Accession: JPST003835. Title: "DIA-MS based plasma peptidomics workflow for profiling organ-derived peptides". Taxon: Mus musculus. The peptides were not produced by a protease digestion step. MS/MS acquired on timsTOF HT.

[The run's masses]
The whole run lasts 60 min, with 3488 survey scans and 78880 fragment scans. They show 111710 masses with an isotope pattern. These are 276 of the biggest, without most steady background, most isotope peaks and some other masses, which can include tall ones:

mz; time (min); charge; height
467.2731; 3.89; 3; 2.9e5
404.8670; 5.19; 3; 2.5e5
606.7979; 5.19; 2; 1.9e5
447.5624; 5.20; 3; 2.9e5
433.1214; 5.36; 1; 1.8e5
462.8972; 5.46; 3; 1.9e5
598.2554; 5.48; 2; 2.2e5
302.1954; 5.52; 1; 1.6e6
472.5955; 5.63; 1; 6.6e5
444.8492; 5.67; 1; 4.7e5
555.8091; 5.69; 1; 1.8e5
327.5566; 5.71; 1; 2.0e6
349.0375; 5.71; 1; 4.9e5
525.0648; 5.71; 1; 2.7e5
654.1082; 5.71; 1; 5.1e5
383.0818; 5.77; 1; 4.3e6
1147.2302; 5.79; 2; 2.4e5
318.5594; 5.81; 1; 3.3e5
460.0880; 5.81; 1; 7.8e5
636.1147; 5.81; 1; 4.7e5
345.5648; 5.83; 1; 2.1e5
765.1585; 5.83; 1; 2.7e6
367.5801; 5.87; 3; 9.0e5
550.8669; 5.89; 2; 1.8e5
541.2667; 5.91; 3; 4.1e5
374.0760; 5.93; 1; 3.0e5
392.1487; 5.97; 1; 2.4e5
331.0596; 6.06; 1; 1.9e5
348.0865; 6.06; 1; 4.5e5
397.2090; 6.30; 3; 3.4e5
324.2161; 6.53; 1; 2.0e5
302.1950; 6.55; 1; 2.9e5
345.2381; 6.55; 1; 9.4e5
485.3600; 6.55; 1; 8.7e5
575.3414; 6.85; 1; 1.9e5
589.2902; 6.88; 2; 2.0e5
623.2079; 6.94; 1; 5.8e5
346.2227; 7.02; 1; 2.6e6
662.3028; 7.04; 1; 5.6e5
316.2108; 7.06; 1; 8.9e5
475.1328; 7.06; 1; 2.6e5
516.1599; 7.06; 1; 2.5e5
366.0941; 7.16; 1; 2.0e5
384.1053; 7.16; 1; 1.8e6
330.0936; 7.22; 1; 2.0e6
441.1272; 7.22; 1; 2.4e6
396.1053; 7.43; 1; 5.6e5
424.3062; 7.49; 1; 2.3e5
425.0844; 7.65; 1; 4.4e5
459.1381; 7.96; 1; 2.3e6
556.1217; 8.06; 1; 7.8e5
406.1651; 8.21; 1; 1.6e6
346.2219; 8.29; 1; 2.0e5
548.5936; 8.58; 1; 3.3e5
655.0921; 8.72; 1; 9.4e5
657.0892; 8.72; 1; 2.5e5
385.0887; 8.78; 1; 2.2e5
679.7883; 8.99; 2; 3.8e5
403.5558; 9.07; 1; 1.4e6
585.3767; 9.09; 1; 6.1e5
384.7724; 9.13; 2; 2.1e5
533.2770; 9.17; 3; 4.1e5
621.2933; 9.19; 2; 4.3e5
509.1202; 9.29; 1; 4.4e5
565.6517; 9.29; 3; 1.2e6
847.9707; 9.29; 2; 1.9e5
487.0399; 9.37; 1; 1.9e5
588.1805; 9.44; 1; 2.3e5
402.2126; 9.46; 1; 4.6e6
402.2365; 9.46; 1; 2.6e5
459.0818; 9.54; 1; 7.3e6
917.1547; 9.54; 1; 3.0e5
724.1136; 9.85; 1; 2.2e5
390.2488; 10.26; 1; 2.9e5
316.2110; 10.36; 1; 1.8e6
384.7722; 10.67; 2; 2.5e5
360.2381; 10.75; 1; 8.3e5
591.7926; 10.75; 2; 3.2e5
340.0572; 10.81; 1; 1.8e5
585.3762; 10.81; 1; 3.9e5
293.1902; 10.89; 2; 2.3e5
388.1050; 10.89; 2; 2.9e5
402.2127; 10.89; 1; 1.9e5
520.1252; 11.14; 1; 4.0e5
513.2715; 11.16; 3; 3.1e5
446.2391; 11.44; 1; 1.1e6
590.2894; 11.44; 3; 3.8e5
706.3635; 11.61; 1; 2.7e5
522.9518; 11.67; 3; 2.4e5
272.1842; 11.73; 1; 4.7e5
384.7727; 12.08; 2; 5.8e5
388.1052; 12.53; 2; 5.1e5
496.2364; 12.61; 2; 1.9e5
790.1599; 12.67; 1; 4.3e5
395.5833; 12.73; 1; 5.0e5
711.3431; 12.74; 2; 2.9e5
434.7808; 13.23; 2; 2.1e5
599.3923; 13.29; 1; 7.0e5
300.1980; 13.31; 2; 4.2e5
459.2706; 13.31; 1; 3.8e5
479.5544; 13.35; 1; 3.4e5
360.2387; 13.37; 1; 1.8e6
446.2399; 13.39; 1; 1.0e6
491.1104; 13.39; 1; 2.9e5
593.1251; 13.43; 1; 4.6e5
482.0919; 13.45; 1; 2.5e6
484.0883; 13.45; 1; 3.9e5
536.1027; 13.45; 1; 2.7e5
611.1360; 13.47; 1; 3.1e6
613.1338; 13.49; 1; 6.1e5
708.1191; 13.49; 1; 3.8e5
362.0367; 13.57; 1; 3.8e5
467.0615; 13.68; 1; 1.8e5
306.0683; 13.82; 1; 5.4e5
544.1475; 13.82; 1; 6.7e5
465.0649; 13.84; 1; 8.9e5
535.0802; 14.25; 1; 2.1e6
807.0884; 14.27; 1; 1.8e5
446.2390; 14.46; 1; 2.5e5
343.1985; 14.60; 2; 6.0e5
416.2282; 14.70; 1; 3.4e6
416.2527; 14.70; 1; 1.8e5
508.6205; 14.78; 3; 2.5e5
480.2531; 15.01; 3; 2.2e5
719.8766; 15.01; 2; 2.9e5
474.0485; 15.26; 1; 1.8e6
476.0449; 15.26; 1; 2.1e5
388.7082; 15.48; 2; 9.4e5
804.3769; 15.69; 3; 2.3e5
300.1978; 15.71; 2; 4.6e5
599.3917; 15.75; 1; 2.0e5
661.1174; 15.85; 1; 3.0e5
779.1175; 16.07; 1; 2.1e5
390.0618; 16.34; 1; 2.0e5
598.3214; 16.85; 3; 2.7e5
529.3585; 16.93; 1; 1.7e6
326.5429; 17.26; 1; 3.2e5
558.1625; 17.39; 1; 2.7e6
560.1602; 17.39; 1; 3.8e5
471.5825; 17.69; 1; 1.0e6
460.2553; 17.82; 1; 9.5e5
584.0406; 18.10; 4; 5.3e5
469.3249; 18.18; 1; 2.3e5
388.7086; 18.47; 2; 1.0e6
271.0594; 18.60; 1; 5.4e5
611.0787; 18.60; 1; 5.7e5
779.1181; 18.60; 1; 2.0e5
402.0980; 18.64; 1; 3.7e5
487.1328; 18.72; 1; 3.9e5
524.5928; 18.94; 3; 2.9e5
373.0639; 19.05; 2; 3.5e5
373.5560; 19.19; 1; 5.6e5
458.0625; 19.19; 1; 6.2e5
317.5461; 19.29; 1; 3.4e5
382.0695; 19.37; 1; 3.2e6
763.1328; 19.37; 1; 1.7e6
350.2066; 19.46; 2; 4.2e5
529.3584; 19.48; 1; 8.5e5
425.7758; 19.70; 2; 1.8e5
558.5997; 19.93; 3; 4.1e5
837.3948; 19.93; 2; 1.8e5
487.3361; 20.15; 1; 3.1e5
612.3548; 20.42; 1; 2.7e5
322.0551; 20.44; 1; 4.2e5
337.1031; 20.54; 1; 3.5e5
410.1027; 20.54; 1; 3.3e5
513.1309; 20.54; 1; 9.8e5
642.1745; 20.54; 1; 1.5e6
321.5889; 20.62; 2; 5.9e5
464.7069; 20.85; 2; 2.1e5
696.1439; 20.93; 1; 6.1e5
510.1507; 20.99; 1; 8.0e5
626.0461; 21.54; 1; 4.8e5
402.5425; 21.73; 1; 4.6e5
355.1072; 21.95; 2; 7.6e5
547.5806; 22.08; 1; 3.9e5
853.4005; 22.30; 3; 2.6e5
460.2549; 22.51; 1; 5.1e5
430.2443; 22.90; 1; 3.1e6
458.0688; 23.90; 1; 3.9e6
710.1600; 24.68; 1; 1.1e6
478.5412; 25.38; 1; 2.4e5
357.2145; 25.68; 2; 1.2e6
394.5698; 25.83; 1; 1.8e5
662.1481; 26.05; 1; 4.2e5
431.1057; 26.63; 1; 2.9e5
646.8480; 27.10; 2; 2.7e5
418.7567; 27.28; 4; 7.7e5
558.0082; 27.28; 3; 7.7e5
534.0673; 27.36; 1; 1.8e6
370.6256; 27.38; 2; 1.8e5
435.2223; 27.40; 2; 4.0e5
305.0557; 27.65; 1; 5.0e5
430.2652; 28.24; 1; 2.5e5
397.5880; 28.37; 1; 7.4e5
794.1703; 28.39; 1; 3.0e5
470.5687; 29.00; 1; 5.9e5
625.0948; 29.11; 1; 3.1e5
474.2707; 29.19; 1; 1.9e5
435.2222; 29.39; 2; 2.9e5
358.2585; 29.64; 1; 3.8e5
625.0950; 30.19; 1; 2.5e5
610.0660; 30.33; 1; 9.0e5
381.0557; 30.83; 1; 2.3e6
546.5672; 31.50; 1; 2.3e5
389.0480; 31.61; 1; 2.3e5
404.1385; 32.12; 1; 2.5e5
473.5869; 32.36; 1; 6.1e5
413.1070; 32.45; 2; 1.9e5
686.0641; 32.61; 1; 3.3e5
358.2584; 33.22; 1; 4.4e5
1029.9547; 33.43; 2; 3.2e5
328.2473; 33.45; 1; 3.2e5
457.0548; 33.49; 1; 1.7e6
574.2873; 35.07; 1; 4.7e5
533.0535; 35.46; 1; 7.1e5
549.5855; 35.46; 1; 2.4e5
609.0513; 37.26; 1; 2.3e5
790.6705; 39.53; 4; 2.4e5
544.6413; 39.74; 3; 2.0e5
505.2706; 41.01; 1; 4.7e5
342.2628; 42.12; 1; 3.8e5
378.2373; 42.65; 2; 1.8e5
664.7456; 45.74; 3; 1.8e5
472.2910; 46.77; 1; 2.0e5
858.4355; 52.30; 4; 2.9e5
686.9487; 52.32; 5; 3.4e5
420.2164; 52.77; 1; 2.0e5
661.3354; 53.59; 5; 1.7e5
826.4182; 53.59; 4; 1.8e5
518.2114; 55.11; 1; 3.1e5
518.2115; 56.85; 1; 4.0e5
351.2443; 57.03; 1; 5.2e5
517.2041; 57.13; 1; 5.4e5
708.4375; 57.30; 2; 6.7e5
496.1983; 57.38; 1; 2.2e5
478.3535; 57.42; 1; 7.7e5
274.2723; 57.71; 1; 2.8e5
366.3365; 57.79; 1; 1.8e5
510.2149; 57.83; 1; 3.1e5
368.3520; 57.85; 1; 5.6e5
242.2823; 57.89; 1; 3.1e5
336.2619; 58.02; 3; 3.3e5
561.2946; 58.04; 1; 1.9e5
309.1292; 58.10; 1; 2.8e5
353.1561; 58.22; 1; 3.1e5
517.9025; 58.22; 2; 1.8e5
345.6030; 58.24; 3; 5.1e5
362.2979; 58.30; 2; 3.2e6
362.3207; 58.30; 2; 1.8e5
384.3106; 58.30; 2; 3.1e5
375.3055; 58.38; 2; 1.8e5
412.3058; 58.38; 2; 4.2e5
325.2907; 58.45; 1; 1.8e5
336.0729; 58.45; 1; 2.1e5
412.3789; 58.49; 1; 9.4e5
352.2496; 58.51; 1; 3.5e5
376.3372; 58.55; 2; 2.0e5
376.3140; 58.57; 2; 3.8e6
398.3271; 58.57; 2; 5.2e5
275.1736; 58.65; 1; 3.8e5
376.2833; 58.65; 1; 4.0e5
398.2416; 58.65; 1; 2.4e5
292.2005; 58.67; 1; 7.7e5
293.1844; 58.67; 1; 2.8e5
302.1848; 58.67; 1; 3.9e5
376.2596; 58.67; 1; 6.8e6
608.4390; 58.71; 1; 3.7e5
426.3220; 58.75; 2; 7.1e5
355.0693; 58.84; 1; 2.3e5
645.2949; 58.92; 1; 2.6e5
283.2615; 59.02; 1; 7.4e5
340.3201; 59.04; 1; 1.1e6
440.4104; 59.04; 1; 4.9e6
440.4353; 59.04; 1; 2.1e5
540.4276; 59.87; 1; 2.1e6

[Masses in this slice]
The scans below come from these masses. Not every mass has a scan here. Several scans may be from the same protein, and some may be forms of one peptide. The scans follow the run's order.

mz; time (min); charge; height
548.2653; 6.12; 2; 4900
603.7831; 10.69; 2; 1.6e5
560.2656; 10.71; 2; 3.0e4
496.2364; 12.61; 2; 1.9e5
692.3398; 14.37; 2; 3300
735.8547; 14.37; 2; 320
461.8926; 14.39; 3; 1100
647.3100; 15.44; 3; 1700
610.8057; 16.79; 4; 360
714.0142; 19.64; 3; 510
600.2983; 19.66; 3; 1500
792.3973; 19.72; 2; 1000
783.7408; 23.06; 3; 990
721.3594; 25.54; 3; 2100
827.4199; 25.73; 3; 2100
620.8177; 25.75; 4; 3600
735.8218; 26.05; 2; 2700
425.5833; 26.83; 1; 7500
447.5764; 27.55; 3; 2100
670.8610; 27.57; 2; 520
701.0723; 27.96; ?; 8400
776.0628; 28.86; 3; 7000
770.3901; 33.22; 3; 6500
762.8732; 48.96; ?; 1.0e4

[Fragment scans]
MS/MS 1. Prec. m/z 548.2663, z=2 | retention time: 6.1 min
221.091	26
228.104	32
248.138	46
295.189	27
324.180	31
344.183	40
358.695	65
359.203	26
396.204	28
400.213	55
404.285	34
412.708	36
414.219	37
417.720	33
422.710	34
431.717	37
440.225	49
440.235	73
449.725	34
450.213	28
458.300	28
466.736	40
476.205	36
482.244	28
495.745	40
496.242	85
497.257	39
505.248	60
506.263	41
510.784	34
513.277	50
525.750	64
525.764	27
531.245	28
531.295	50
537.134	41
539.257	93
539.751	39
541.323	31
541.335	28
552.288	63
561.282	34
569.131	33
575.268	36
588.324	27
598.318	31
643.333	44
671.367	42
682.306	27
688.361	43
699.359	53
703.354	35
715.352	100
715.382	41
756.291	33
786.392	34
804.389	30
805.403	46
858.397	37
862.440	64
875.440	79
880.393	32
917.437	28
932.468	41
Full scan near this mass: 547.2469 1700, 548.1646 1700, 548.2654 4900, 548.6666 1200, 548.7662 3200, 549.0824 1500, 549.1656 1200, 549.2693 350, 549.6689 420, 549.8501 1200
Peak identities:
m/z 575.268: y5
m/z 703.354: y6
m/z 804.389: y7
m/z 875.440: y8
m/z 932.468: y9
m/z 466.736: y9^2
m/z 221.091: b2
m/z 715.352: b7
m/z 431.717: b8^2
m/z 495.745: b9^2
m/z 786.392: y7-18
m/z 858.397: y8-17
m/z 422.710: b8-18^2
m/z 539.257: precursor-18^2
m/z 539.751: precursor-17^2
Proposed sequence: YGATKGHFQS, 99%
Source protein: Svs2 protein (Semg1, Q3B802)

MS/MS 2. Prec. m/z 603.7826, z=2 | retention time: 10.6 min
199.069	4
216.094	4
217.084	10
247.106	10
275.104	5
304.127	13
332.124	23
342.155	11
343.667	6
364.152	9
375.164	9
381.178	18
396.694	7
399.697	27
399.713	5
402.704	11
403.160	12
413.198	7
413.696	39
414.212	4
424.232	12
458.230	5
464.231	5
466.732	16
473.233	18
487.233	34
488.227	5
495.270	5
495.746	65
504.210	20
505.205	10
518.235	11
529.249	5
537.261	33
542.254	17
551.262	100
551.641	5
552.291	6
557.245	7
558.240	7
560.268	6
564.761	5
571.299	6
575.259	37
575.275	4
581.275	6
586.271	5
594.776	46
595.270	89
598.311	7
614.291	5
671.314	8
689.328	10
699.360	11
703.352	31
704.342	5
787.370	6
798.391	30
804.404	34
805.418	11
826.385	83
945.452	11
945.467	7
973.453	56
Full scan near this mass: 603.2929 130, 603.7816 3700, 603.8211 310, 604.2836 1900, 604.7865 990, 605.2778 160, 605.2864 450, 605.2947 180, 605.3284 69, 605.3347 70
Relative to scan 1, this peptide measures about 111.03 Da heavier. The peaks in common include that scan's y5, y6, y7 and y9^2. Shifted by that mass, divided by the ion's charge: scan 1's b2 to 332.124 (b3 here), b7 to 826.385 (b8 here), b8^2 to 487.233 (b9^2 here), b9^2 to 551.262 (b10^2 here).
Peak identities:
m/z 381.178: y3
m/z 518.235: y4
m/z 575.259: y5
m/z 703.352: y6
m/z 804.404: y7
m/z 402.704: y7^2
m/z 466.732: y9^2
m/z 275.104: b2
m/z 332.124: b3
m/z 403.160: b4
m/z 504.210: b5
m/z 689.328: b7
m/z 826.385: b8
m/z 413.696: b8^2
m/z 973.453: b9
m/z 487.233: b9^2
m/z 551.262: b10^2
m/z 217.084: y2-17
m/z 364.152: y3-17
m/z 557.245: y5-18
m/z 343.667: y6-17^2
m/z 787.370: y7-17
m/z 614.291: b6-18
m/z 671.314: b7-18
m/z 542.254: b10-18^2
m/z 247.106: a2
m/z 304.127: a3
m/z 375.164: a4
m/z 798.391: a8
m/z 594.776: precursor-18^2
m/z 595.270: precursor-17^2
m/z 342.155: internal GHF
m/z 424.232: internal TKGH
Proposed sequence: [Gln->pyro-Glu]-QYGATKGHFQS, 99%
Source protein: Svs2 protein (Semg1, Q3B802)

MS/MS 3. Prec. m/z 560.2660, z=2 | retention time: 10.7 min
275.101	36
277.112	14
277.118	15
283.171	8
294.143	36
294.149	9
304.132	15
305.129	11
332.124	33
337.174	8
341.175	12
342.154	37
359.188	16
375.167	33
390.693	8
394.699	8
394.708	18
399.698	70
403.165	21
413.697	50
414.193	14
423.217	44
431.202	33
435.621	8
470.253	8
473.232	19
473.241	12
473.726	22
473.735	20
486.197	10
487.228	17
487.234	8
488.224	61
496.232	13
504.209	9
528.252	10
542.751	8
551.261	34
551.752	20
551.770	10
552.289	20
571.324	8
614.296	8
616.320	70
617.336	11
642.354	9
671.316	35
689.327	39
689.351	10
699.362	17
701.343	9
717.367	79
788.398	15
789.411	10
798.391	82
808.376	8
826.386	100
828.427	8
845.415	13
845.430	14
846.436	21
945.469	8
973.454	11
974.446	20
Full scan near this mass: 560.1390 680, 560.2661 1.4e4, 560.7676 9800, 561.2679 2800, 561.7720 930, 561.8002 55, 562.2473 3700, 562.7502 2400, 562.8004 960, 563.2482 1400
Relative to scan 2, this peptide measures about 87.03 Da lighter. Shared peaks include that scan's b3, b4, b5, b7, b8, b8^2, b9 and b9^2. Moved by the same mass: that scan's y3 to 294.143 (y2 here), y4 to 431.202 (y3 here), y5 to 488.224 (y4 here), y6 to 616.320 (y5 here), y7 to 717.367 (y6 here).
Peak identities:
m/z 294.143: y2
m/z 431.202: y3
m/z 488.224: y4
m/z 616.320: y5
m/z 717.367: y6
m/z 359.188: y6^2
m/z 788.398: y7
m/z 394.708: y7^2
m/z 845.430: y8
m/z 423.217: y8^2
m/z 275.101: b2
m/z 332.124: b3
m/z 403.165: b4
m/z 504.209: b5
m/z 689.327: b7
m/z 826.386: b8
m/z 413.697: b8^2
m/z 973.454: b9
m/z 487.228: b9^2
m/z 277.118: y2-17
m/z 699.362: y6-18
m/z 496.232: y9-17^2
m/z 486.197: b5-18
m/z 614.296: b6-18
m/z 671.316: b7-18
m/z 808.376: b8-18
m/z 304.132: a3
m/z 375.167: a4
m/z 798.391: a8
m/z 551.261: precursor-18^2
m/z 551.752: precursor-17^2
m/z 342.154: internal GHF
m/z 470.253: internal KGHF
Proposed sequence: [Gln->pyro-Glu]-QYGATKGHFQ, 99%
Source protein: Svs2 protein (Semg1, Q3B802)

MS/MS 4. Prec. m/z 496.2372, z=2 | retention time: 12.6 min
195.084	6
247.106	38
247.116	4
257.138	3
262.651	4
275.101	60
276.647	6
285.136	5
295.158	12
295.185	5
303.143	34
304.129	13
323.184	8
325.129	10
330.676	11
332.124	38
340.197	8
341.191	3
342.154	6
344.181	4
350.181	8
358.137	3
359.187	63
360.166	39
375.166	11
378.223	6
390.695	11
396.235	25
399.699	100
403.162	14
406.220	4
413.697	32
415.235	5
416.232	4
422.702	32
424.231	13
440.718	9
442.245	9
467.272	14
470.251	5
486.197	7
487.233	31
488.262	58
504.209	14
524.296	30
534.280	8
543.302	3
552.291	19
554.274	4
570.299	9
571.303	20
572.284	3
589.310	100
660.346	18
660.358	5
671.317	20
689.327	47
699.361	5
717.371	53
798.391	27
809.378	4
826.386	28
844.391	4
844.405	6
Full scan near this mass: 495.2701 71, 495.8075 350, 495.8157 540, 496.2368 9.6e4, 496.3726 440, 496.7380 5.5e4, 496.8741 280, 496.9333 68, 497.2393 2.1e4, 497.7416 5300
Relative to scan 3, the neutral mass is about 128.06 Da lighter. Recurring here: that scan's b2, b3, b4, b5, b7, b8 and b8^2. Shifted by that mass, divided by the ion's charge: scan 3's y3 to 303.143 (y2 here), y4 to 360.166 (y3 here), y5 to 488.262 (y4 here), y6 to 589.310 (y5 here), y6^2 to 295.158 (y5^2 here).
Peak identities:
m/z 303.143: y2
m/z 360.166: y3
m/z 488.262: y4
m/z 589.310: y5
m/z 295.158: y5^2
m/z 660.346: y6
m/z 330.676: y6^2
m/z 717.371: y7
m/z 359.187: y7^2
m/z 440.718: y8^2
m/z 275.101: b2
m/z 332.124: b3
m/z 403.162: b4
m/z 504.209: b5
m/z 689.327: b7
m/z 826.386: b8
m/z 413.697: b8^2
m/z 285.136: y2-18
m/z 342.154: y3-18
m/z 470.251: y4-18
m/z 571.303: y5-18
m/z 572.284: y5-17
m/z 699.361: y7-18
m/z 350.181: y7-18^2
m/z 486.197: b5-18
m/z 671.317: b7-18
m/z 247.106: a2
m/z 304.129: a3
m/z 375.166: a4
m/z 798.391: a8
m/z 487.233: precursor-18^2
m/z 323.184: internal KGH
m/z 424.231: internal TKGH
Proposed sequence: [Gln->pyro-Glu]-QYGATKGHF, 99%
Source protein: Svs2 protein (Semg1, Q3B802)

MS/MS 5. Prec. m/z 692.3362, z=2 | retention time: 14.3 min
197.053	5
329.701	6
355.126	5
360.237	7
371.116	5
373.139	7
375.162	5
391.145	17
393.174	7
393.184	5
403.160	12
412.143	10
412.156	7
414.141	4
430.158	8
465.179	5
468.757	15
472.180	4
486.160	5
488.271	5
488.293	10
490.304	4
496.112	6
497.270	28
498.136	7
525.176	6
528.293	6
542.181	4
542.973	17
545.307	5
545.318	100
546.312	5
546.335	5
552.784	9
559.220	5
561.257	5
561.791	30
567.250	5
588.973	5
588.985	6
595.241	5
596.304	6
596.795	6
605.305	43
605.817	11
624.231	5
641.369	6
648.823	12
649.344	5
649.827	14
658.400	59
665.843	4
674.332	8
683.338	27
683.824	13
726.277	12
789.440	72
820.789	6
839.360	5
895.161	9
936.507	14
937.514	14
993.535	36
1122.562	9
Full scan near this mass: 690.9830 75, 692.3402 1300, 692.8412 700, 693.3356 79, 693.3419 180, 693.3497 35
Peak identities:
m/z 360.237: y3
m/z 488.293: y4
m/z 545.318: y5
m/z 658.400: y6
m/z 329.701: y6^2
m/z 789.440: y7
m/z 936.507: y8
m/z 468.757: y8^2
m/z 993.535: y9
m/z 497.270: y9^2
m/z 1122.562: y10
m/z 561.791: y10^2
m/z 605.305: y11^2
m/z 648.823: y12^2
m/z 391.145: b4
m/z 595.241: b6
m/z 726.277: b7
m/z 839.360: b8
m/z 528.293: y5-17
m/z 641.369: y6-17
m/z 552.784: y10-18^2
m/z 596.304: y11-18^2
m/z 596.795: y11-17^2
m/z 373.139: b4-18
m/z 430.158: b5-18
m/z 683.338: precursor-18^2
m/z 683.824: precursor-17^2
m/z 465.179: internal EGFM
m/z 937.514: y8+i
Proposed sequence: SSSEGFMLGQKGR, 99%
Source protein: Svs2 protein (Semg1, Q3B802)

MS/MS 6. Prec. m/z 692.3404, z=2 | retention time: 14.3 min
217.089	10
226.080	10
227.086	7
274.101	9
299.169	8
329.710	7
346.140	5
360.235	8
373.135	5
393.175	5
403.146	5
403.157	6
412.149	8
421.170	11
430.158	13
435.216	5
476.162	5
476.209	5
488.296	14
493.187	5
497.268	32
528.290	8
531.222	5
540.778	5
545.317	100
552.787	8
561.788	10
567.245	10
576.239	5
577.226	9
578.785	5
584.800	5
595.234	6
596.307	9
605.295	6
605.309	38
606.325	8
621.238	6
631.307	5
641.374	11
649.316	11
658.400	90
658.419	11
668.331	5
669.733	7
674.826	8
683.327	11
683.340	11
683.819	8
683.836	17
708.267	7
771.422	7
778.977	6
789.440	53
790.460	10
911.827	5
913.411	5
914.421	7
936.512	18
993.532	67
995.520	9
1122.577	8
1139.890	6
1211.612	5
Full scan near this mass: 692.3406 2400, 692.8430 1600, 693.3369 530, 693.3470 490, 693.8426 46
The same precursor as scan 5 and at about the same time. Recurring here: that scan's y6, y7, y8, y9, y9^2, y10, y10^2 and y11^2.
Peak identities:
m/z 360.235: y3
m/z 488.296: y4
m/z 545.317: y5
m/z 658.400: y6
m/z 789.440: y7
m/z 936.512: y8
m/z 993.532: y9
m/z 497.268: y9^2
m/z 1122.577: y10
m/z 561.788: y10^2
m/z 605.309: y11^2
m/z 595.234: b6
m/z 528.290: y5-17
m/z 641.374: y6-17
m/z 552.787: y10-18^2
m/z 596.307: y11-18^2
m/z 373.135: b4-18
m/z 430.158: b5-18
m/z 577.226: b6-18
m/z 708.267: b7-18
m/z 567.245: a6
m/z 683.327: precursor-18^2
m/z 683.819: precursor-17^2
m/z 299.169: internal LGQ
m/z 421.170: internal SEGF
Proposed sequence: SSSEGFMLGQKGR, 99%
Source protein: Svs2 protein (Semg1, Q3B802)

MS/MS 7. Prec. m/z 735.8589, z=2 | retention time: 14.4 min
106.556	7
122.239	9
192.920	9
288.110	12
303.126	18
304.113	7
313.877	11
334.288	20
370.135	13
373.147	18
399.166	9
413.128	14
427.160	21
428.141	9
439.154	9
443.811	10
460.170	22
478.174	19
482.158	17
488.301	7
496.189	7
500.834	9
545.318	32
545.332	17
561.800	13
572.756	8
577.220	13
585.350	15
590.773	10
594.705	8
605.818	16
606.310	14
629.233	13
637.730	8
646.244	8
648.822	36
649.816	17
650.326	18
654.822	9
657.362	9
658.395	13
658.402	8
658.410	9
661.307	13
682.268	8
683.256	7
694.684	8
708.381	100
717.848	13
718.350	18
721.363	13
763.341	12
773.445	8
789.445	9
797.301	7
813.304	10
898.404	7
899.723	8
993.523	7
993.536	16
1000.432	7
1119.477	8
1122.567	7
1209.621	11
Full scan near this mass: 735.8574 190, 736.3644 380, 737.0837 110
Compared with scan 6, the neutral mass is about 87.04 Da heavier. The peaks in common include scan 6's y4, y5, y6, y7, y9, y10 and y10^2. Shifted by that mass, divided by the ion's charge: that scan's b6 to 682.268 (b7 here), y11^2 to 648.822 (y12^2 here).
Peak identities:
m/z 488.301: y4
m/z 545.318: y5
m/z 658.402: y6
m/z 789.445: y7
m/z 993.536: y9
m/z 1122.567: y10
m/z 561.800: y10^2
m/z 1209.621: y11
m/z 648.822: y12^2
m/z 478.174: b5
m/z 682.268: b7
m/z 813.304: b8
m/z 460.170: b5-18
m/z 304.113: internal SSE
Proposed sequence: SSSSEGFMLGQKGR, 99%
Source protein: Svs2 protein (Semg1, Q3B802)

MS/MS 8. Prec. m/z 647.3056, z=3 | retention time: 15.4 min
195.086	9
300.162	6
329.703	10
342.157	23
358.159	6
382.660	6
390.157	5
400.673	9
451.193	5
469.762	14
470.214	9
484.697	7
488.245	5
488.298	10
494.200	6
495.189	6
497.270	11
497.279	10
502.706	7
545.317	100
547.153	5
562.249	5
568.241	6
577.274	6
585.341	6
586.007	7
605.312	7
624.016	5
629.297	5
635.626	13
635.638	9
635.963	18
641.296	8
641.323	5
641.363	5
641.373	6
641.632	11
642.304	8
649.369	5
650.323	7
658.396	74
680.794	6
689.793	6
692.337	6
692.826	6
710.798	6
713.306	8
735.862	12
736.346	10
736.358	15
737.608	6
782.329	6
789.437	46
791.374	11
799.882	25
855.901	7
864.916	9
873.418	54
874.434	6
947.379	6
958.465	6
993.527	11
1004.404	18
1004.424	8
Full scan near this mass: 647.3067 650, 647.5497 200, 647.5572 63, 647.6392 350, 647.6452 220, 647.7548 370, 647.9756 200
Relative to scan 7, the neutral mass is about 469.19 Da heavier. The peaks in common include that scan's y4, y5, y6, y7 and y9. Moved by the same mass: that scan's b5 to 947.379 (b9 here).
Peak identities:
m/z 488.298: y4
m/z 545.317: y5
m/z 658.396: y6
m/z 329.703: y6^2
m/z 789.437: y7
m/z 993.527: y9
m/z 497.270: y9^2
m/z 605.312: y11^2
m/z 692.337: y13^2
m/z 735.862: y14^2
m/z 799.882: y15^2
m/z 873.418: y16^2
m/z 195.086: b2
m/z 342.157: b3
m/z 470.214: b4
m/z 947.379: b9
m/z 1004.404: b10
m/z 502.706: b10^2
m/z 641.373: y6-17
m/z 791.374: y15-17^2
m/z 864.916: y16-17^2
m/z 713.306: b7-18
m/z 400.673: b8-18^2
m/z 494.200: b10-17^2
m/z 689.793: b13-17^2
m/z 782.329: b15-17^2
m/z 641.296: precursor-18^3
m/z 641.632: precursor-17^3
m/z 736.358: y14^2+i
Proposed sequence: GHFQSSSSEGFMLGQKGR, 99%
Source protein: Svs2 protein (Semg1, Q3B802)

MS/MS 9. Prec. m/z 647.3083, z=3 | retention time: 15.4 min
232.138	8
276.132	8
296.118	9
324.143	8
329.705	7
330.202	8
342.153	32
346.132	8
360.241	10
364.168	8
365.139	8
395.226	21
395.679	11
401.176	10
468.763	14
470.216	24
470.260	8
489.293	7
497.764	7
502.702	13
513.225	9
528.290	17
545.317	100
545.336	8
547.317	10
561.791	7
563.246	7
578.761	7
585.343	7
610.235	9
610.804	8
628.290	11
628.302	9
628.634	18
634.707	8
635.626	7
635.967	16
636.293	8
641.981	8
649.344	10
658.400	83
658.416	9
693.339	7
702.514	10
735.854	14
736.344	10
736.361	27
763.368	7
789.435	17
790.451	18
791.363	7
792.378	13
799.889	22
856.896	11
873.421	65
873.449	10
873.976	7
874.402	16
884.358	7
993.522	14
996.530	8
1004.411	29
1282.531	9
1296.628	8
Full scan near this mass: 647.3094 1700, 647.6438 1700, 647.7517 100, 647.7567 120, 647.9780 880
Same precursor as scan 8 and at about the same time. Recurring here: that scan's y5, y6, y6^2, y7, y9, y14^2, y15^2 and y16^2.
Peak identities:
m/z 232.138: y2
m/z 360.241: y3
m/z 545.317: y5
m/z 658.400: y6
m/z 329.705: y6^2
m/z 789.435: y7
m/z 395.226: y7^2
m/z 468.763: y8^2
m/z 993.522: y9
m/z 561.791: y10^2
m/z 1296.628: y12
m/z 735.854: y14^2
m/z 799.889: y15^2
m/z 873.421: y16^2
m/z 628.302: y17^3
m/z 342.153: b3
m/z 470.216: b4
m/z 1004.411: b10
m/z 502.702: b10^2
m/z 1282.531: b12
m/z 528.290: y5-17
m/z 791.363: y15-17^2
m/z 324.143: b3-18
m/z 874.402: b17-18^2
m/z 628.634: y17^3+i
Proposed sequence: GHFQSSSSEGFMLGQKGR, 99%
Source protein: Svs2 protein (Semg1, Q3B802)

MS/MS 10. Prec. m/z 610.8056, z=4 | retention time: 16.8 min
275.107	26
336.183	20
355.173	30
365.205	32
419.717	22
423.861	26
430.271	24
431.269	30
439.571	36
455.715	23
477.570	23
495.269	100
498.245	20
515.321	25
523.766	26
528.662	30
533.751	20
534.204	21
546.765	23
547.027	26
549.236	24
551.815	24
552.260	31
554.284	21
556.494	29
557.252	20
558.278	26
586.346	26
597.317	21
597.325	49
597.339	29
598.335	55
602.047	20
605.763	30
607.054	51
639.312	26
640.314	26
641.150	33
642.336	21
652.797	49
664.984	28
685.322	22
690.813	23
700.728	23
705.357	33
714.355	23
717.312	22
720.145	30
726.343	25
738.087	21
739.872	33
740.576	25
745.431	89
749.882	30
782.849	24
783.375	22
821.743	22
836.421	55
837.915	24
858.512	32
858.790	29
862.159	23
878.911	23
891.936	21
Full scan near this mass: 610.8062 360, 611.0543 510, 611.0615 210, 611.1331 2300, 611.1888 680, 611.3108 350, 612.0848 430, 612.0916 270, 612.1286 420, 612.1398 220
Peak identities:
m/z 745.431: y7
m/z 858.512: y8
m/z 597.325: y11^2
m/z 705.357: y13^2
m/z 495.269: b5
m/z 642.336: b6
m/z 652.797: b13^2
m/z 726.343: b14^2
m/z 739.872: y14-18^2
m/z 783.375: y15-18^2
m/z 717.312: b14-18^2
m/z 782.849: b15-18^2
Proposed sequence: ATKGHFQSSSSEGFMLGQKGRLS, 90%
Source protein: Svs2 protein (Semg1, Q3B802)

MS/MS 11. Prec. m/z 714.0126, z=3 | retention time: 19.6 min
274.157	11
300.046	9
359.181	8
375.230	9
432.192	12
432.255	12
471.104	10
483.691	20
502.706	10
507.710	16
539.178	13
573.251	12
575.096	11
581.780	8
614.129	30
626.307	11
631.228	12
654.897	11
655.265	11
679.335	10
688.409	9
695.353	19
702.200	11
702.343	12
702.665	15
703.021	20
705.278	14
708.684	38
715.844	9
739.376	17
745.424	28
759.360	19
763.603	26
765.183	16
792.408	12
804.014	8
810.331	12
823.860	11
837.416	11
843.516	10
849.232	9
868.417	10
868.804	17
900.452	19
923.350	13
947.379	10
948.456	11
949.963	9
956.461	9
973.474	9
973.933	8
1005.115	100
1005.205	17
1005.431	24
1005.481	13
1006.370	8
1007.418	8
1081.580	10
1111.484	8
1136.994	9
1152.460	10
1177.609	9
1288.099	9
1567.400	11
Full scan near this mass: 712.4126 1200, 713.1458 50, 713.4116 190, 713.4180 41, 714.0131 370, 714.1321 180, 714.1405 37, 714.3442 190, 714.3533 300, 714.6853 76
Against scan 9, this peptide measures about 200.11 Da heavier. Shared peaks include that scan's b10^2. Moved by the same mass, divided by the ion's charge: that scan's y2 to 432.255 (y4 here), y5 to 745.424 (y7 here), y16^2 to 973.474 (y18^2 here).
Peak identities:
m/z 375.230: y3
m/z 432.255: y4
m/z 688.409: y6
m/z 745.424: y7
m/z 792.408: y15^2
m/z 973.474: y18^2
m/z 947.379: b9
m/z 502.706: b10^2
Proposed sequence: GHFQSSSSEGFMLGQKGRLS, 90%
Source protein: Svs2 protein (Semg1, Q3B802)

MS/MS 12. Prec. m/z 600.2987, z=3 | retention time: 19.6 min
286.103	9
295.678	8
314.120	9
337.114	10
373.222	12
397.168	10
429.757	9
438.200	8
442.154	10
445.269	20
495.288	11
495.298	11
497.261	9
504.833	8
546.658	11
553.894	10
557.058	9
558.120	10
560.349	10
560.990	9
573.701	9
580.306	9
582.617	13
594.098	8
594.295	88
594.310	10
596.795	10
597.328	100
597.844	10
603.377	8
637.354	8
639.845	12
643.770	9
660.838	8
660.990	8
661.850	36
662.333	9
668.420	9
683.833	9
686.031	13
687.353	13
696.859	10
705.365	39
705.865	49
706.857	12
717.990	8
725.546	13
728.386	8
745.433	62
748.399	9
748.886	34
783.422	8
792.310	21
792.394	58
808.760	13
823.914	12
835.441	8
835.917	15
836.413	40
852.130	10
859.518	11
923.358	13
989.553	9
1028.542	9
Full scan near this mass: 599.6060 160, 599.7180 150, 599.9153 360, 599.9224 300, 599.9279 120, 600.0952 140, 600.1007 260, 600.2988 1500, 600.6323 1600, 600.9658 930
Compared with scan 10, this peptide measures about 641.32 Da lighter. The peaks in common include that scan's y7, y11^2 and y13^2.
Peak identities:
m/z 560.349: y5
m/z 745.433: y7
m/z 373.222: y7^2
m/z 429.757: y8^2
m/z 989.553: y9
m/z 495.288: y9^2
m/z 597.328: y11^2
m/z 661.850: y12^2
m/z 705.365: y13^2
m/z 748.886: y14^2
m/z 792.394: y15^2
m/z 835.917: y16^2
m/z 696.859: y13-17^2
m/z 286.103: b3-17
m/z 792.310: b8-18
m/z 923.358: b9-18
m/z 594.295: precursor-18^3
m/z 705.865: y13^2+i
Proposed sequence: QSSSSEGFMLGQKGRLS, 99%
Source protein: Svs2 protein (Semg1, Q3B802)

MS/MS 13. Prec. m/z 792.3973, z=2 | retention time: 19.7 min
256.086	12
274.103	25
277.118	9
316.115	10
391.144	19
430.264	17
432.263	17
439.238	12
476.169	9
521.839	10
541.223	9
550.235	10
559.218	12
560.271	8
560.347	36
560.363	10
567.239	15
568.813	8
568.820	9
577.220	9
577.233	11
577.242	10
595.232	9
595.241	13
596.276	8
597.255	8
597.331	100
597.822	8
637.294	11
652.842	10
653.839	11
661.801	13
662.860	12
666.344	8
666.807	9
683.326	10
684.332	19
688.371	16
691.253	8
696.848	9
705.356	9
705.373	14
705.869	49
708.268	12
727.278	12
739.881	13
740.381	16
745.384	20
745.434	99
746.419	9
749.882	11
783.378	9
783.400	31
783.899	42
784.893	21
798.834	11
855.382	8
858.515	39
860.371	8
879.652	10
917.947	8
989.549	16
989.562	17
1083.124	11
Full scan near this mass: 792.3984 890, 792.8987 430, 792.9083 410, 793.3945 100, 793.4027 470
Compared with scan 6, the neutral mass is about 200.11 Da heavier. Recurring here: scan 6's b6. Shifted by that mass, divided by the ion's charge: that scan's y3 to 560.347 (y5 here), y5 to 745.434 (y7 here), y6 to 858.515 (y8 here), y7 to 989.562 (y9 here), y9^2 to 597.331 (y11^2 here).
Peak identities:
m/z 432.263: y4
m/z 560.347: y5
m/z 745.434: y7
m/z 858.515: y8
m/z 989.562: y9
m/z 568.813: y10^2
m/z 597.331: y11^2
m/z 705.356: y13^2
m/z 391.144: b4
m/z 595.232: b6
m/z 683.326: b13^2
m/z 739.881: b14^2
m/z 652.842: y12-18^2
m/z 696.848: y13-17^2
m/z 740.381: y14-17^2
m/z 577.220: b6-18
m/z 708.268: b7-18
m/z 596.276: b12-18^2
m/z 567.239: a6
m/z 783.400: precursor-18^2
m/z 274.103: internal SEG
m/z 783.899: precursor-18^2+i
Proposed sequence: SSSEGFMLGQKGRLS, 99%
Source protein: Svs2 protein (Semg1, Q3B802)

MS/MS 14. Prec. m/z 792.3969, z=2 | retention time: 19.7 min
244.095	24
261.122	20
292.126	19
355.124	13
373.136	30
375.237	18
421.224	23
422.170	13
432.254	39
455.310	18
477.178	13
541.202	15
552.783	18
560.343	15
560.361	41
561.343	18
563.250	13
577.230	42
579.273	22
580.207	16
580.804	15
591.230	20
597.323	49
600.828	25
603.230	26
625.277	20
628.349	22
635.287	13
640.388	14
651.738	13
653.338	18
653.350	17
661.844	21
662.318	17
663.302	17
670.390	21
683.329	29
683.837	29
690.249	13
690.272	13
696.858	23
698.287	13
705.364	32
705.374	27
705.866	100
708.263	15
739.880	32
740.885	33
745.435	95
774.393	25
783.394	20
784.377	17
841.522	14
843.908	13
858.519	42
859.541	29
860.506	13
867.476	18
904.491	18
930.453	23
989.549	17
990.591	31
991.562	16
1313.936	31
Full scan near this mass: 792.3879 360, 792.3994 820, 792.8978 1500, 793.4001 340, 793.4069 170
The same precursor as scan 13 and at about the same time. The peaks in common include scan 13's b14^2, y4, y5, y7, y8, y9, y11^2 and y13^2.
Peak identities:
m/z 375.237: y3
m/z 432.254: y4
m/z 560.343: y5
m/z 745.435: y7
m/z 858.519: y8
m/z 989.549: y9
m/z 597.323: y11^2
m/z 661.844: y12^2
m/z 705.364: y13^2
m/z 683.329: b13^2
m/z 739.880: b14^2
m/z 670.390: y6-18
m/z 653.338: y12-17^2
m/z 696.858: y13-17^2
m/z 244.095: b3-18
m/z 373.136: b4-18
m/z 577.230: b6-18
m/z 708.263: b7-18
m/z 783.394: precursor-18^2
m/z 455.310: internal KGRL
Proposed sequence: SSSEGFMLGQKGRLS, 99%
Source protein: Svs2 protein (Semg1, Q3B802)

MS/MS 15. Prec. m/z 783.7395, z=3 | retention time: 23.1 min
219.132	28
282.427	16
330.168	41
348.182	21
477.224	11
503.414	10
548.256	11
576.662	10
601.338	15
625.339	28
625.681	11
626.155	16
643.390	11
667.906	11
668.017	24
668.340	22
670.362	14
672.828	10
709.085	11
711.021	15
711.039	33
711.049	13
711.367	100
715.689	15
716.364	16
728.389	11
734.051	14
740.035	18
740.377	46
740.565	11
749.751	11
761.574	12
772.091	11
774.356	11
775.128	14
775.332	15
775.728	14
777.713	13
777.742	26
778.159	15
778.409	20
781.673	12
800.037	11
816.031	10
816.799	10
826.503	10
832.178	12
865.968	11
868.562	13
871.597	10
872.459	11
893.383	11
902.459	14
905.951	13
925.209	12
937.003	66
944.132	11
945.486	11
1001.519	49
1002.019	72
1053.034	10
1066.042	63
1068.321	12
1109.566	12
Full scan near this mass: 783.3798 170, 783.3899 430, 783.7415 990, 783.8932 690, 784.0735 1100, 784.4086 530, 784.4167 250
Peak identities:
m/z 219.132: y2
m/z 348.182: y3
m/z 477.224: y4
m/z 548.256: y5
m/z 643.390: b12^2
m/z 865.968: b17^2
m/z 937.003: b19^2
m/z 1001.519: b20^2
m/z 1066.042: b21^2
m/z 1109.566: b22^2
m/z 330.168: y3-18
m/z 672.828: y14-18^2
m/z 777.742: precursor-18^3
m/z 1002.019: b20^2+i
Proposed sequence: LGQKGRLSFGIKGGSDEAAEESL, 90%
Source protein: Svs2 protein (Semg1, Q3B802)

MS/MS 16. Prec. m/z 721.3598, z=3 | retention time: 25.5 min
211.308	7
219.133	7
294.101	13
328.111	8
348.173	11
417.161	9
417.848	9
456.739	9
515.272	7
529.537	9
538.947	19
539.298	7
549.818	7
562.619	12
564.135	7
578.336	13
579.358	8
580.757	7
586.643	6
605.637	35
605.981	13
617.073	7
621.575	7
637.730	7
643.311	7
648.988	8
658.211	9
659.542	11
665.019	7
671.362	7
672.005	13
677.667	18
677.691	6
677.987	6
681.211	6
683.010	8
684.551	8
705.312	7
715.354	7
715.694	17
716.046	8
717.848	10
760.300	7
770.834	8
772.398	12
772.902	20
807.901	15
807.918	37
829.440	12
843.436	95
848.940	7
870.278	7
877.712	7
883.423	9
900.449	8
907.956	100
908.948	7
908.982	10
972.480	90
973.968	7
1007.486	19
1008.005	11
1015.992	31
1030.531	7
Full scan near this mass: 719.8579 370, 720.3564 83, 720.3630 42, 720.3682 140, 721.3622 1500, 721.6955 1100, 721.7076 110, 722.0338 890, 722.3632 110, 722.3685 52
Compared with scan 15, the neutral mass is about 187.14 Da lighter. Shared peaks include scan 15's y2 and y3. Shifted by that mass, divided by the ion's charge: that scan's b17^2 to 772.398 (b15^2 here), b19^2 to 843.436 (b17^2 here), b20^2 to 907.956 (b18^2 here), b21^2 to 972.480 (b19^2 here), b22^2 to 1015.992 (b20^2 here).
Peak identities:
m/z 219.133: y2
m/z 348.173: y3
m/z 578.336: b11^2
m/z 772.398: b15^2
m/z 807.918: b16^2
m/z 843.436: b17^2
m/z 907.956: b18^2
m/z 972.480: b19^2
m/z 1015.992: b20^2
m/z 1007.486: b20-17^2
m/z 715.354: precursor-18^3
m/z 715.694: precursor-17^3
m/z 417.161: internal AEES
m/z 772.902: b15^2+i
Proposed sequence: [Gln->pyro-Glu]-QKGRLSFGIKGGSDEAAEESL, 90%
Source protein: Svs2 protein (Semg1, Q3B802)

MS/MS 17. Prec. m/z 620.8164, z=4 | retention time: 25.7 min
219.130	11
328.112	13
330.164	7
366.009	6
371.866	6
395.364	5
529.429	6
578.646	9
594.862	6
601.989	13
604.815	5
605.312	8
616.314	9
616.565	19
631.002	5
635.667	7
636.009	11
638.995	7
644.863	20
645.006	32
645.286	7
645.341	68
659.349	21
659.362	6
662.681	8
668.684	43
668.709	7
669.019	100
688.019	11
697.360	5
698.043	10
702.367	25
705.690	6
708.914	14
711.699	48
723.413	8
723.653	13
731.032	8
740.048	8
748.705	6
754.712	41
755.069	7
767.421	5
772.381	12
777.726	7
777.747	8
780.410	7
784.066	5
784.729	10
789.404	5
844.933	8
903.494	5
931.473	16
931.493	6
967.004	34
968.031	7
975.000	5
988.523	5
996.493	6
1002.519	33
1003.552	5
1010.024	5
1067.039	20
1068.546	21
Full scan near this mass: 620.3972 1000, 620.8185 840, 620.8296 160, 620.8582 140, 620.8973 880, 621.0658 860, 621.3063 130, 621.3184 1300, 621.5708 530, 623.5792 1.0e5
Compared with scan 15, the neutral mass is about 131.04 Da heavier. Shifted by that mass, divided by the ion's charge: scan 15's b12^2 to 708.914 (b13^2 here), b17^2 to 931.493 (b18^2 here), b19^2 to 1002.519 (b20^2 here), b20^2 to 1067.039 (b21^2 here).
Peak identities:
m/z 644.863: b12^2
m/z 708.914: b13^2
m/z 931.493: b18^2
m/z 967.004: b19^2
m/z 645.006: b19^3
m/z 1002.519: b20^2
m/z 668.684: b20^3
m/z 1067.039: b21^2
m/z 711.699: b21^3
m/z 754.712: b22^3
m/z 330.164: y3-18
m/z 616.314: precursor-18^4
m/z 616.565: precursor-17^4
m/z 645.341: b19^3+i
m/z 669.019: b20^3+i
Proposed sequence: MLGQKGRLSFGIKGGSDEAAEESL, 90%
Source protein: Svs2 protein (Semg1, Q3B802)

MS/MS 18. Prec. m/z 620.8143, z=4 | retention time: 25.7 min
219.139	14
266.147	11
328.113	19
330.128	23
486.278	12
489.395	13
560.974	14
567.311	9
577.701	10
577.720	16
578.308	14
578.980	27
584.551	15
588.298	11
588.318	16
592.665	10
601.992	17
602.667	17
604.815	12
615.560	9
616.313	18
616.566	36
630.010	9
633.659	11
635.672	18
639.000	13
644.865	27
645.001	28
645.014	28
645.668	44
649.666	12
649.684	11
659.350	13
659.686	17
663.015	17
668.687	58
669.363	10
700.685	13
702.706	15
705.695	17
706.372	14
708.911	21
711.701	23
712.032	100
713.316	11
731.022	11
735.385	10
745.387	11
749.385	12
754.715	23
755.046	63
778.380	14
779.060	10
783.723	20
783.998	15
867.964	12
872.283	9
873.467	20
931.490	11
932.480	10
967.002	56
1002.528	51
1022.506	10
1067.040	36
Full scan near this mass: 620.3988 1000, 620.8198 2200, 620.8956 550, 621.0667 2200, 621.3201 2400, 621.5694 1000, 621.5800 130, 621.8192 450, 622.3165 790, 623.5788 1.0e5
The same precursor as scan 17 and at about the same time. The peaks in common include scan 17's b18^2, b19^2, b19^3, b20^2, b20^3, b21^2, b21^3 and b22^3.
Peak identities:
m/z 486.278: b9^2
m/z 588.318: b11^2
m/z 644.865: b12^2
m/z 708.911: b13^2
m/z 578.308: b17^3
m/z 931.490: b18^2
m/z 967.002: b19^2
m/z 645.001: b19^3
m/z 1002.528: b20^2
m/z 668.687: b20^3
m/z 1067.040: b21^2
m/z 711.701: b21^3
m/z 754.715: b22^3
m/z 783.723: b23^3
m/z 616.313: precursor-18^4
m/z 616.566: precursor-17^4
m/z 330.128: internal AEE
Proposed sequence: MLGQKGRLSFGIKGGSDEAAEESL, 90%
Source protein: Svs2 protein (Semg1, Q3B802)

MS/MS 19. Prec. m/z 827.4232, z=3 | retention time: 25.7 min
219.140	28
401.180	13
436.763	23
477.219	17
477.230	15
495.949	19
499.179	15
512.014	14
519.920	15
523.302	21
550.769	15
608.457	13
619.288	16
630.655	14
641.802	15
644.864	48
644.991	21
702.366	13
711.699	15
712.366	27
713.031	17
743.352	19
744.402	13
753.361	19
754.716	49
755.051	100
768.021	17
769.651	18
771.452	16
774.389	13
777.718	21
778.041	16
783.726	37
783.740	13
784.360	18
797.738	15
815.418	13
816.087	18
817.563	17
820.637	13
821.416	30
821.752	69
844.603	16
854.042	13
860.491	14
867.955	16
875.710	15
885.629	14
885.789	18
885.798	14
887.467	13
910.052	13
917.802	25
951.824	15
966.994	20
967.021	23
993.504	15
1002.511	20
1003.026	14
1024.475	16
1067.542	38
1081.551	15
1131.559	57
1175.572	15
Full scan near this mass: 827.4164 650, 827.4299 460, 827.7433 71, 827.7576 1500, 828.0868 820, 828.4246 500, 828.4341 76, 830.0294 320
The same neutral mass as scan 17, in a different charge state and at about the same time. Recurring here: that scan's b12^2, b19^2 and b20^2.
Peak identities:
m/z 477.219: y4
m/z 619.288: y6
m/z 783.740: y23^3
m/z 644.864: b12^2
m/z 966.994: b19^2
m/z 1002.511: b20^2
m/z 1131.559: b22^2
m/z 1081.551: y21-17^2
m/z 993.504: b20-18^2
m/z 821.416: precursor-18^3
m/z 821.752: precursor-17^3
Proposed sequence: MLGQKGRLSFGIKGGSDEAAEESL, 60%
Source protein: Svs2 protein (Semg1, Q3B802), if the peptide is right

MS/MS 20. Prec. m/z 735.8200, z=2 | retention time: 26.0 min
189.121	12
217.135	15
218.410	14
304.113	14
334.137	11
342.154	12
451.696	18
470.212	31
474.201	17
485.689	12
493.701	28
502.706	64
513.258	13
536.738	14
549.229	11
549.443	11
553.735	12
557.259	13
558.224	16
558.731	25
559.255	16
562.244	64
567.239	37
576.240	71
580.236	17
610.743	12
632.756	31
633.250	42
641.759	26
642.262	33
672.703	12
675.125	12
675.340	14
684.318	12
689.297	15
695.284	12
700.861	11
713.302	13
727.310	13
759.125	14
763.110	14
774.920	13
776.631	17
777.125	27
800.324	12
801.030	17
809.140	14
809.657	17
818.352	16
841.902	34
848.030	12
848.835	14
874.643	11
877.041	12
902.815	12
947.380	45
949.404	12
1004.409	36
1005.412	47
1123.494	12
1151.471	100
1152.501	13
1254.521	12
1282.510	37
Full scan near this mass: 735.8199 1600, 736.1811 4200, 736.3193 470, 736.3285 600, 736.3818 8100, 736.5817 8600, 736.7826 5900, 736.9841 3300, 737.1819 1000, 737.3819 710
Compared with scan 8, this peptide measures about 469.27 Da lighter. The peaks in common include that scan's b3, b4, b9, b10 and b10^2. Moved by the same mass: scan 8's y6 to 189.121 (y2 here).
Peak identities:
m/z 189.121: y2
m/z 342.154: b3
m/z 470.212: b4
m/z 818.352: b8
m/z 947.380: b9
m/z 474.201: b9^2
m/z 1004.409: b10
m/z 502.706: b10^2
m/z 1151.471: b11
m/z 576.240: b11^2
m/z 1282.510: b12
m/z 641.759: b12^2
m/z 713.302: b7-18
m/z 800.324: b8-18
m/z 493.701: b10-18^2
m/z 567.239: b11-18^2
m/z 632.756: b12-18^2
m/z 633.250: b12-17^2
m/z 689.297: b13-18^2
m/z 1254.521: a12
m/z 727.310: precursor-17^2
m/z 304.113: internal SSE
m/z 334.137: internal EGF
m/z 642.262: b12^2+i
Proposed sequence: GHFQSSSSEGFMLG, 99%
Source protein: Svs2 protein (Semg1, Q3B802)

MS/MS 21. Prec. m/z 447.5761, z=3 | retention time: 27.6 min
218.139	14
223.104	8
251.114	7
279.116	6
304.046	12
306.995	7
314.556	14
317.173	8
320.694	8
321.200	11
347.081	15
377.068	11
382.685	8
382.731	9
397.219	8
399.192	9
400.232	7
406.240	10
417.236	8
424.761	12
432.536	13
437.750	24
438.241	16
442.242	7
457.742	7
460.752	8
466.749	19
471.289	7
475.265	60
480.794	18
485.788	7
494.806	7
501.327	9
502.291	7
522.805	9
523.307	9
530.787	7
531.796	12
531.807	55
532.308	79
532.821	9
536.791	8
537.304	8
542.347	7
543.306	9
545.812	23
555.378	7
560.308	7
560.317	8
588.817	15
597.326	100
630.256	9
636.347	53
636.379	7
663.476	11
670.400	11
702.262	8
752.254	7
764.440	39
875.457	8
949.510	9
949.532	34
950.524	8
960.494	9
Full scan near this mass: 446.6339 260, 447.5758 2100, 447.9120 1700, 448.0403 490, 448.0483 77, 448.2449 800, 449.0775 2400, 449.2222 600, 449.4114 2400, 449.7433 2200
Peak identities:
m/z 636.347: y6
m/z 764.440: y7
m/z 949.532: y9
m/z 475.265: y9^2
m/z 531.807: y10^2
m/z 597.326: y11^2
m/z 279.116: b2
m/z 437.750: y8-18^2
m/z 438.241: y8-17^2
m/z 466.749: y9-17^2
m/z 522.805: y10-18^2
m/z 588.817: y11-17^2
m/z 523.307: y10-18^2+i
Proposed sequence: FMLGQKGRLSFG, 99%
Source protein: Svs2 protein (Semg1, Q3B802)

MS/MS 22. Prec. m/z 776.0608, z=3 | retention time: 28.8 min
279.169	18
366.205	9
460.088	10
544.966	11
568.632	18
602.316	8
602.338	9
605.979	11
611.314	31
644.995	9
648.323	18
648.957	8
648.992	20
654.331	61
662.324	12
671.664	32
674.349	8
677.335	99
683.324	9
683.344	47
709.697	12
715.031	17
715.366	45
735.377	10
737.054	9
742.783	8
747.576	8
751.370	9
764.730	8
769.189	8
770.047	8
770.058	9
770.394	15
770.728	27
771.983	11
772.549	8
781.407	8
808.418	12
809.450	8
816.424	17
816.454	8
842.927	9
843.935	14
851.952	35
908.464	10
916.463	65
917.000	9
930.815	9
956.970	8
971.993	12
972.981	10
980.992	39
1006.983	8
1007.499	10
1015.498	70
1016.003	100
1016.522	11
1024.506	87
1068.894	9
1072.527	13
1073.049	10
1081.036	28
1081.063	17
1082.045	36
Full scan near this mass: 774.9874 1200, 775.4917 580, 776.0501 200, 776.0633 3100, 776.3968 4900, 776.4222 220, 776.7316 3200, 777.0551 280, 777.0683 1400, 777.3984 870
Peak identities:
m/z 279.169: y2
m/z 366.205: y3
m/z 1006.983: y19^2
m/z 671.664: y19^3
m/z 816.424: b16^2
m/z 851.952: b17^2
m/z 916.463: b18^2
m/z 980.992: b19^2
m/z 1024.506: b20^2
m/z 1081.036: b21^2
m/z 842.927: b17-18^2
m/z 971.993: b19-18^2
m/z 1015.498: b20-18^2
m/z 1016.003: b20-17^2
m/z 1072.527: b21-17^2
m/z 770.058: precursor-18^3
m/z 770.394: precursor-17^3
m/z 770.728: precursor-17^3+i
Proposed sequence: QKGRLSFGIKGGSDEAAEESLF, 90%
Source protein: Svs2 protein (Semg1, Q3B802)

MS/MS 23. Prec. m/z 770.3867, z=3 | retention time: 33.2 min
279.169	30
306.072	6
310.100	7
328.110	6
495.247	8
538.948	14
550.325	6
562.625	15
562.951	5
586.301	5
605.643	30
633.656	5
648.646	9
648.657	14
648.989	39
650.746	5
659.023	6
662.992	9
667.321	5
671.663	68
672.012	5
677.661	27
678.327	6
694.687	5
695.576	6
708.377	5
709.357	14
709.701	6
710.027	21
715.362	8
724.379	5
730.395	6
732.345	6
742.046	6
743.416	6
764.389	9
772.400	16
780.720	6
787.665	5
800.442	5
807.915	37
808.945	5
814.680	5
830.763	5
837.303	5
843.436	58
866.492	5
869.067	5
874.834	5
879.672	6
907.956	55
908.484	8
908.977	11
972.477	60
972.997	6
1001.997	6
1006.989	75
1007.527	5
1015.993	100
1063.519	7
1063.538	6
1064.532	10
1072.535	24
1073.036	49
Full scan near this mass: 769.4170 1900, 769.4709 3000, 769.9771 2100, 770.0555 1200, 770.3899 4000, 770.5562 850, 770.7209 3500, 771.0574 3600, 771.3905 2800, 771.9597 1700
Relative to scan 22, the neutral mass is about 17.02 Da lighter. Recurring here: that scan's y2. Shifted by that mass, divided by the ion's charge: that scan's b16^2 to 807.915, b17^2 to 843.436, b18^2 to 907.956, b19^2 to 972.477, b20^2 to 1015.993.
Peak identities:
m/z 279.169: y2
m/z 495.247: y4
m/z 800.442: b7
m/z 772.400: b15^2
m/z 807.915: b16^2
m/z 843.436: b17^2
m/z 907.956: b18^2
m/z 972.477: b19^2
m/z 1015.993: b20^2
m/z 1072.535: b21^2
m/z 1063.538: b21-18^2
m/z 764.389: precursor-18^3
m/z 1073.036: b21^2+i
Proposed sequence: [Gln->pyro-Glu]-QKGRLSFGIKGGSDEAAEESLF, 90%
Source protein: Svs2 protein (Semg1, Q3B802)

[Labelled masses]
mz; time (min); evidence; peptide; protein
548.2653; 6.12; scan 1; YGATKGHFQS; Semg1
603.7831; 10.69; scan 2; [Gln->pyro-Glu]-QYGATKGHFQS; Semg1
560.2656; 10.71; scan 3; [Gln->pyro-Glu]-QYGATKGHFQ; Semg1
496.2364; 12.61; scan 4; [Gln->pyro-Glu]-QYGATKGHF; Semg1
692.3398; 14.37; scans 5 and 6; SSSEGFMLGQKGR; Semg1
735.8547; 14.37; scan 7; SSSSEGFMLGQKGR; Semg1
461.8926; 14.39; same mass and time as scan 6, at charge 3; SSSEGFMLGQKGR; Semg1
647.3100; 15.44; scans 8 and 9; GHFQSSSSEGFMLGQKGR; Semg1
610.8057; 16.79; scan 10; ATKGHFQSSSSEGFMLGQKGRLS; Semg1
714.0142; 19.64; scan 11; GHFQSSSSEGFMLGQKGRLS; Semg1
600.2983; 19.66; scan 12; QSSSSEGFMLGQKGRLS; Semg1
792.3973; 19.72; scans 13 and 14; SSSEGFMLGQKGRLS; Semg1
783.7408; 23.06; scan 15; LGQKGRLSFGIKGGSDEAAEESL; Semg1
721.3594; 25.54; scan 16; [Gln->pyro-Glu]-QKGRLSFGIKGGSDEAAEESL; Semg1
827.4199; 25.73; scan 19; MLGQKGRLSFGIKGGSDEAAEESL (uncertain); Semg1, if the peptide is right
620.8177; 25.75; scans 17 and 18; MLGQKGRLSFGIKGGSDEAAEESL; Semg1
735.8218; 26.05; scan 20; GHFQSSSSEGFMLG; Semg1
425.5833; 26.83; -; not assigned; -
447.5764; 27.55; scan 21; FMLGQKGRLSFG; Semg1
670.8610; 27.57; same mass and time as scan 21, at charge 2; FMLGQKGRLSFG; Semg1
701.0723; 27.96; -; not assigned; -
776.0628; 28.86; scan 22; QKGRLSFGIKGGSDEAAEESLF; Semg1
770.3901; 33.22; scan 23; [Gln->pyro-Glu]-QKGRLSFGIKGGSDEAAEESLF; Semg1
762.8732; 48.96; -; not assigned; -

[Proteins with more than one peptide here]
- Scans 1, 2, 3, 4, 5, 6, 7, 8, 9, 10, 11, 12, 13, 14, 15, 16, 17, 18, 20, 21, 22 and 23: 17 peptides of Svs2 protein (Semg1, Q3B802). These scans cover residues 23-64 of its 409 residues. Scan 19 may belong here too.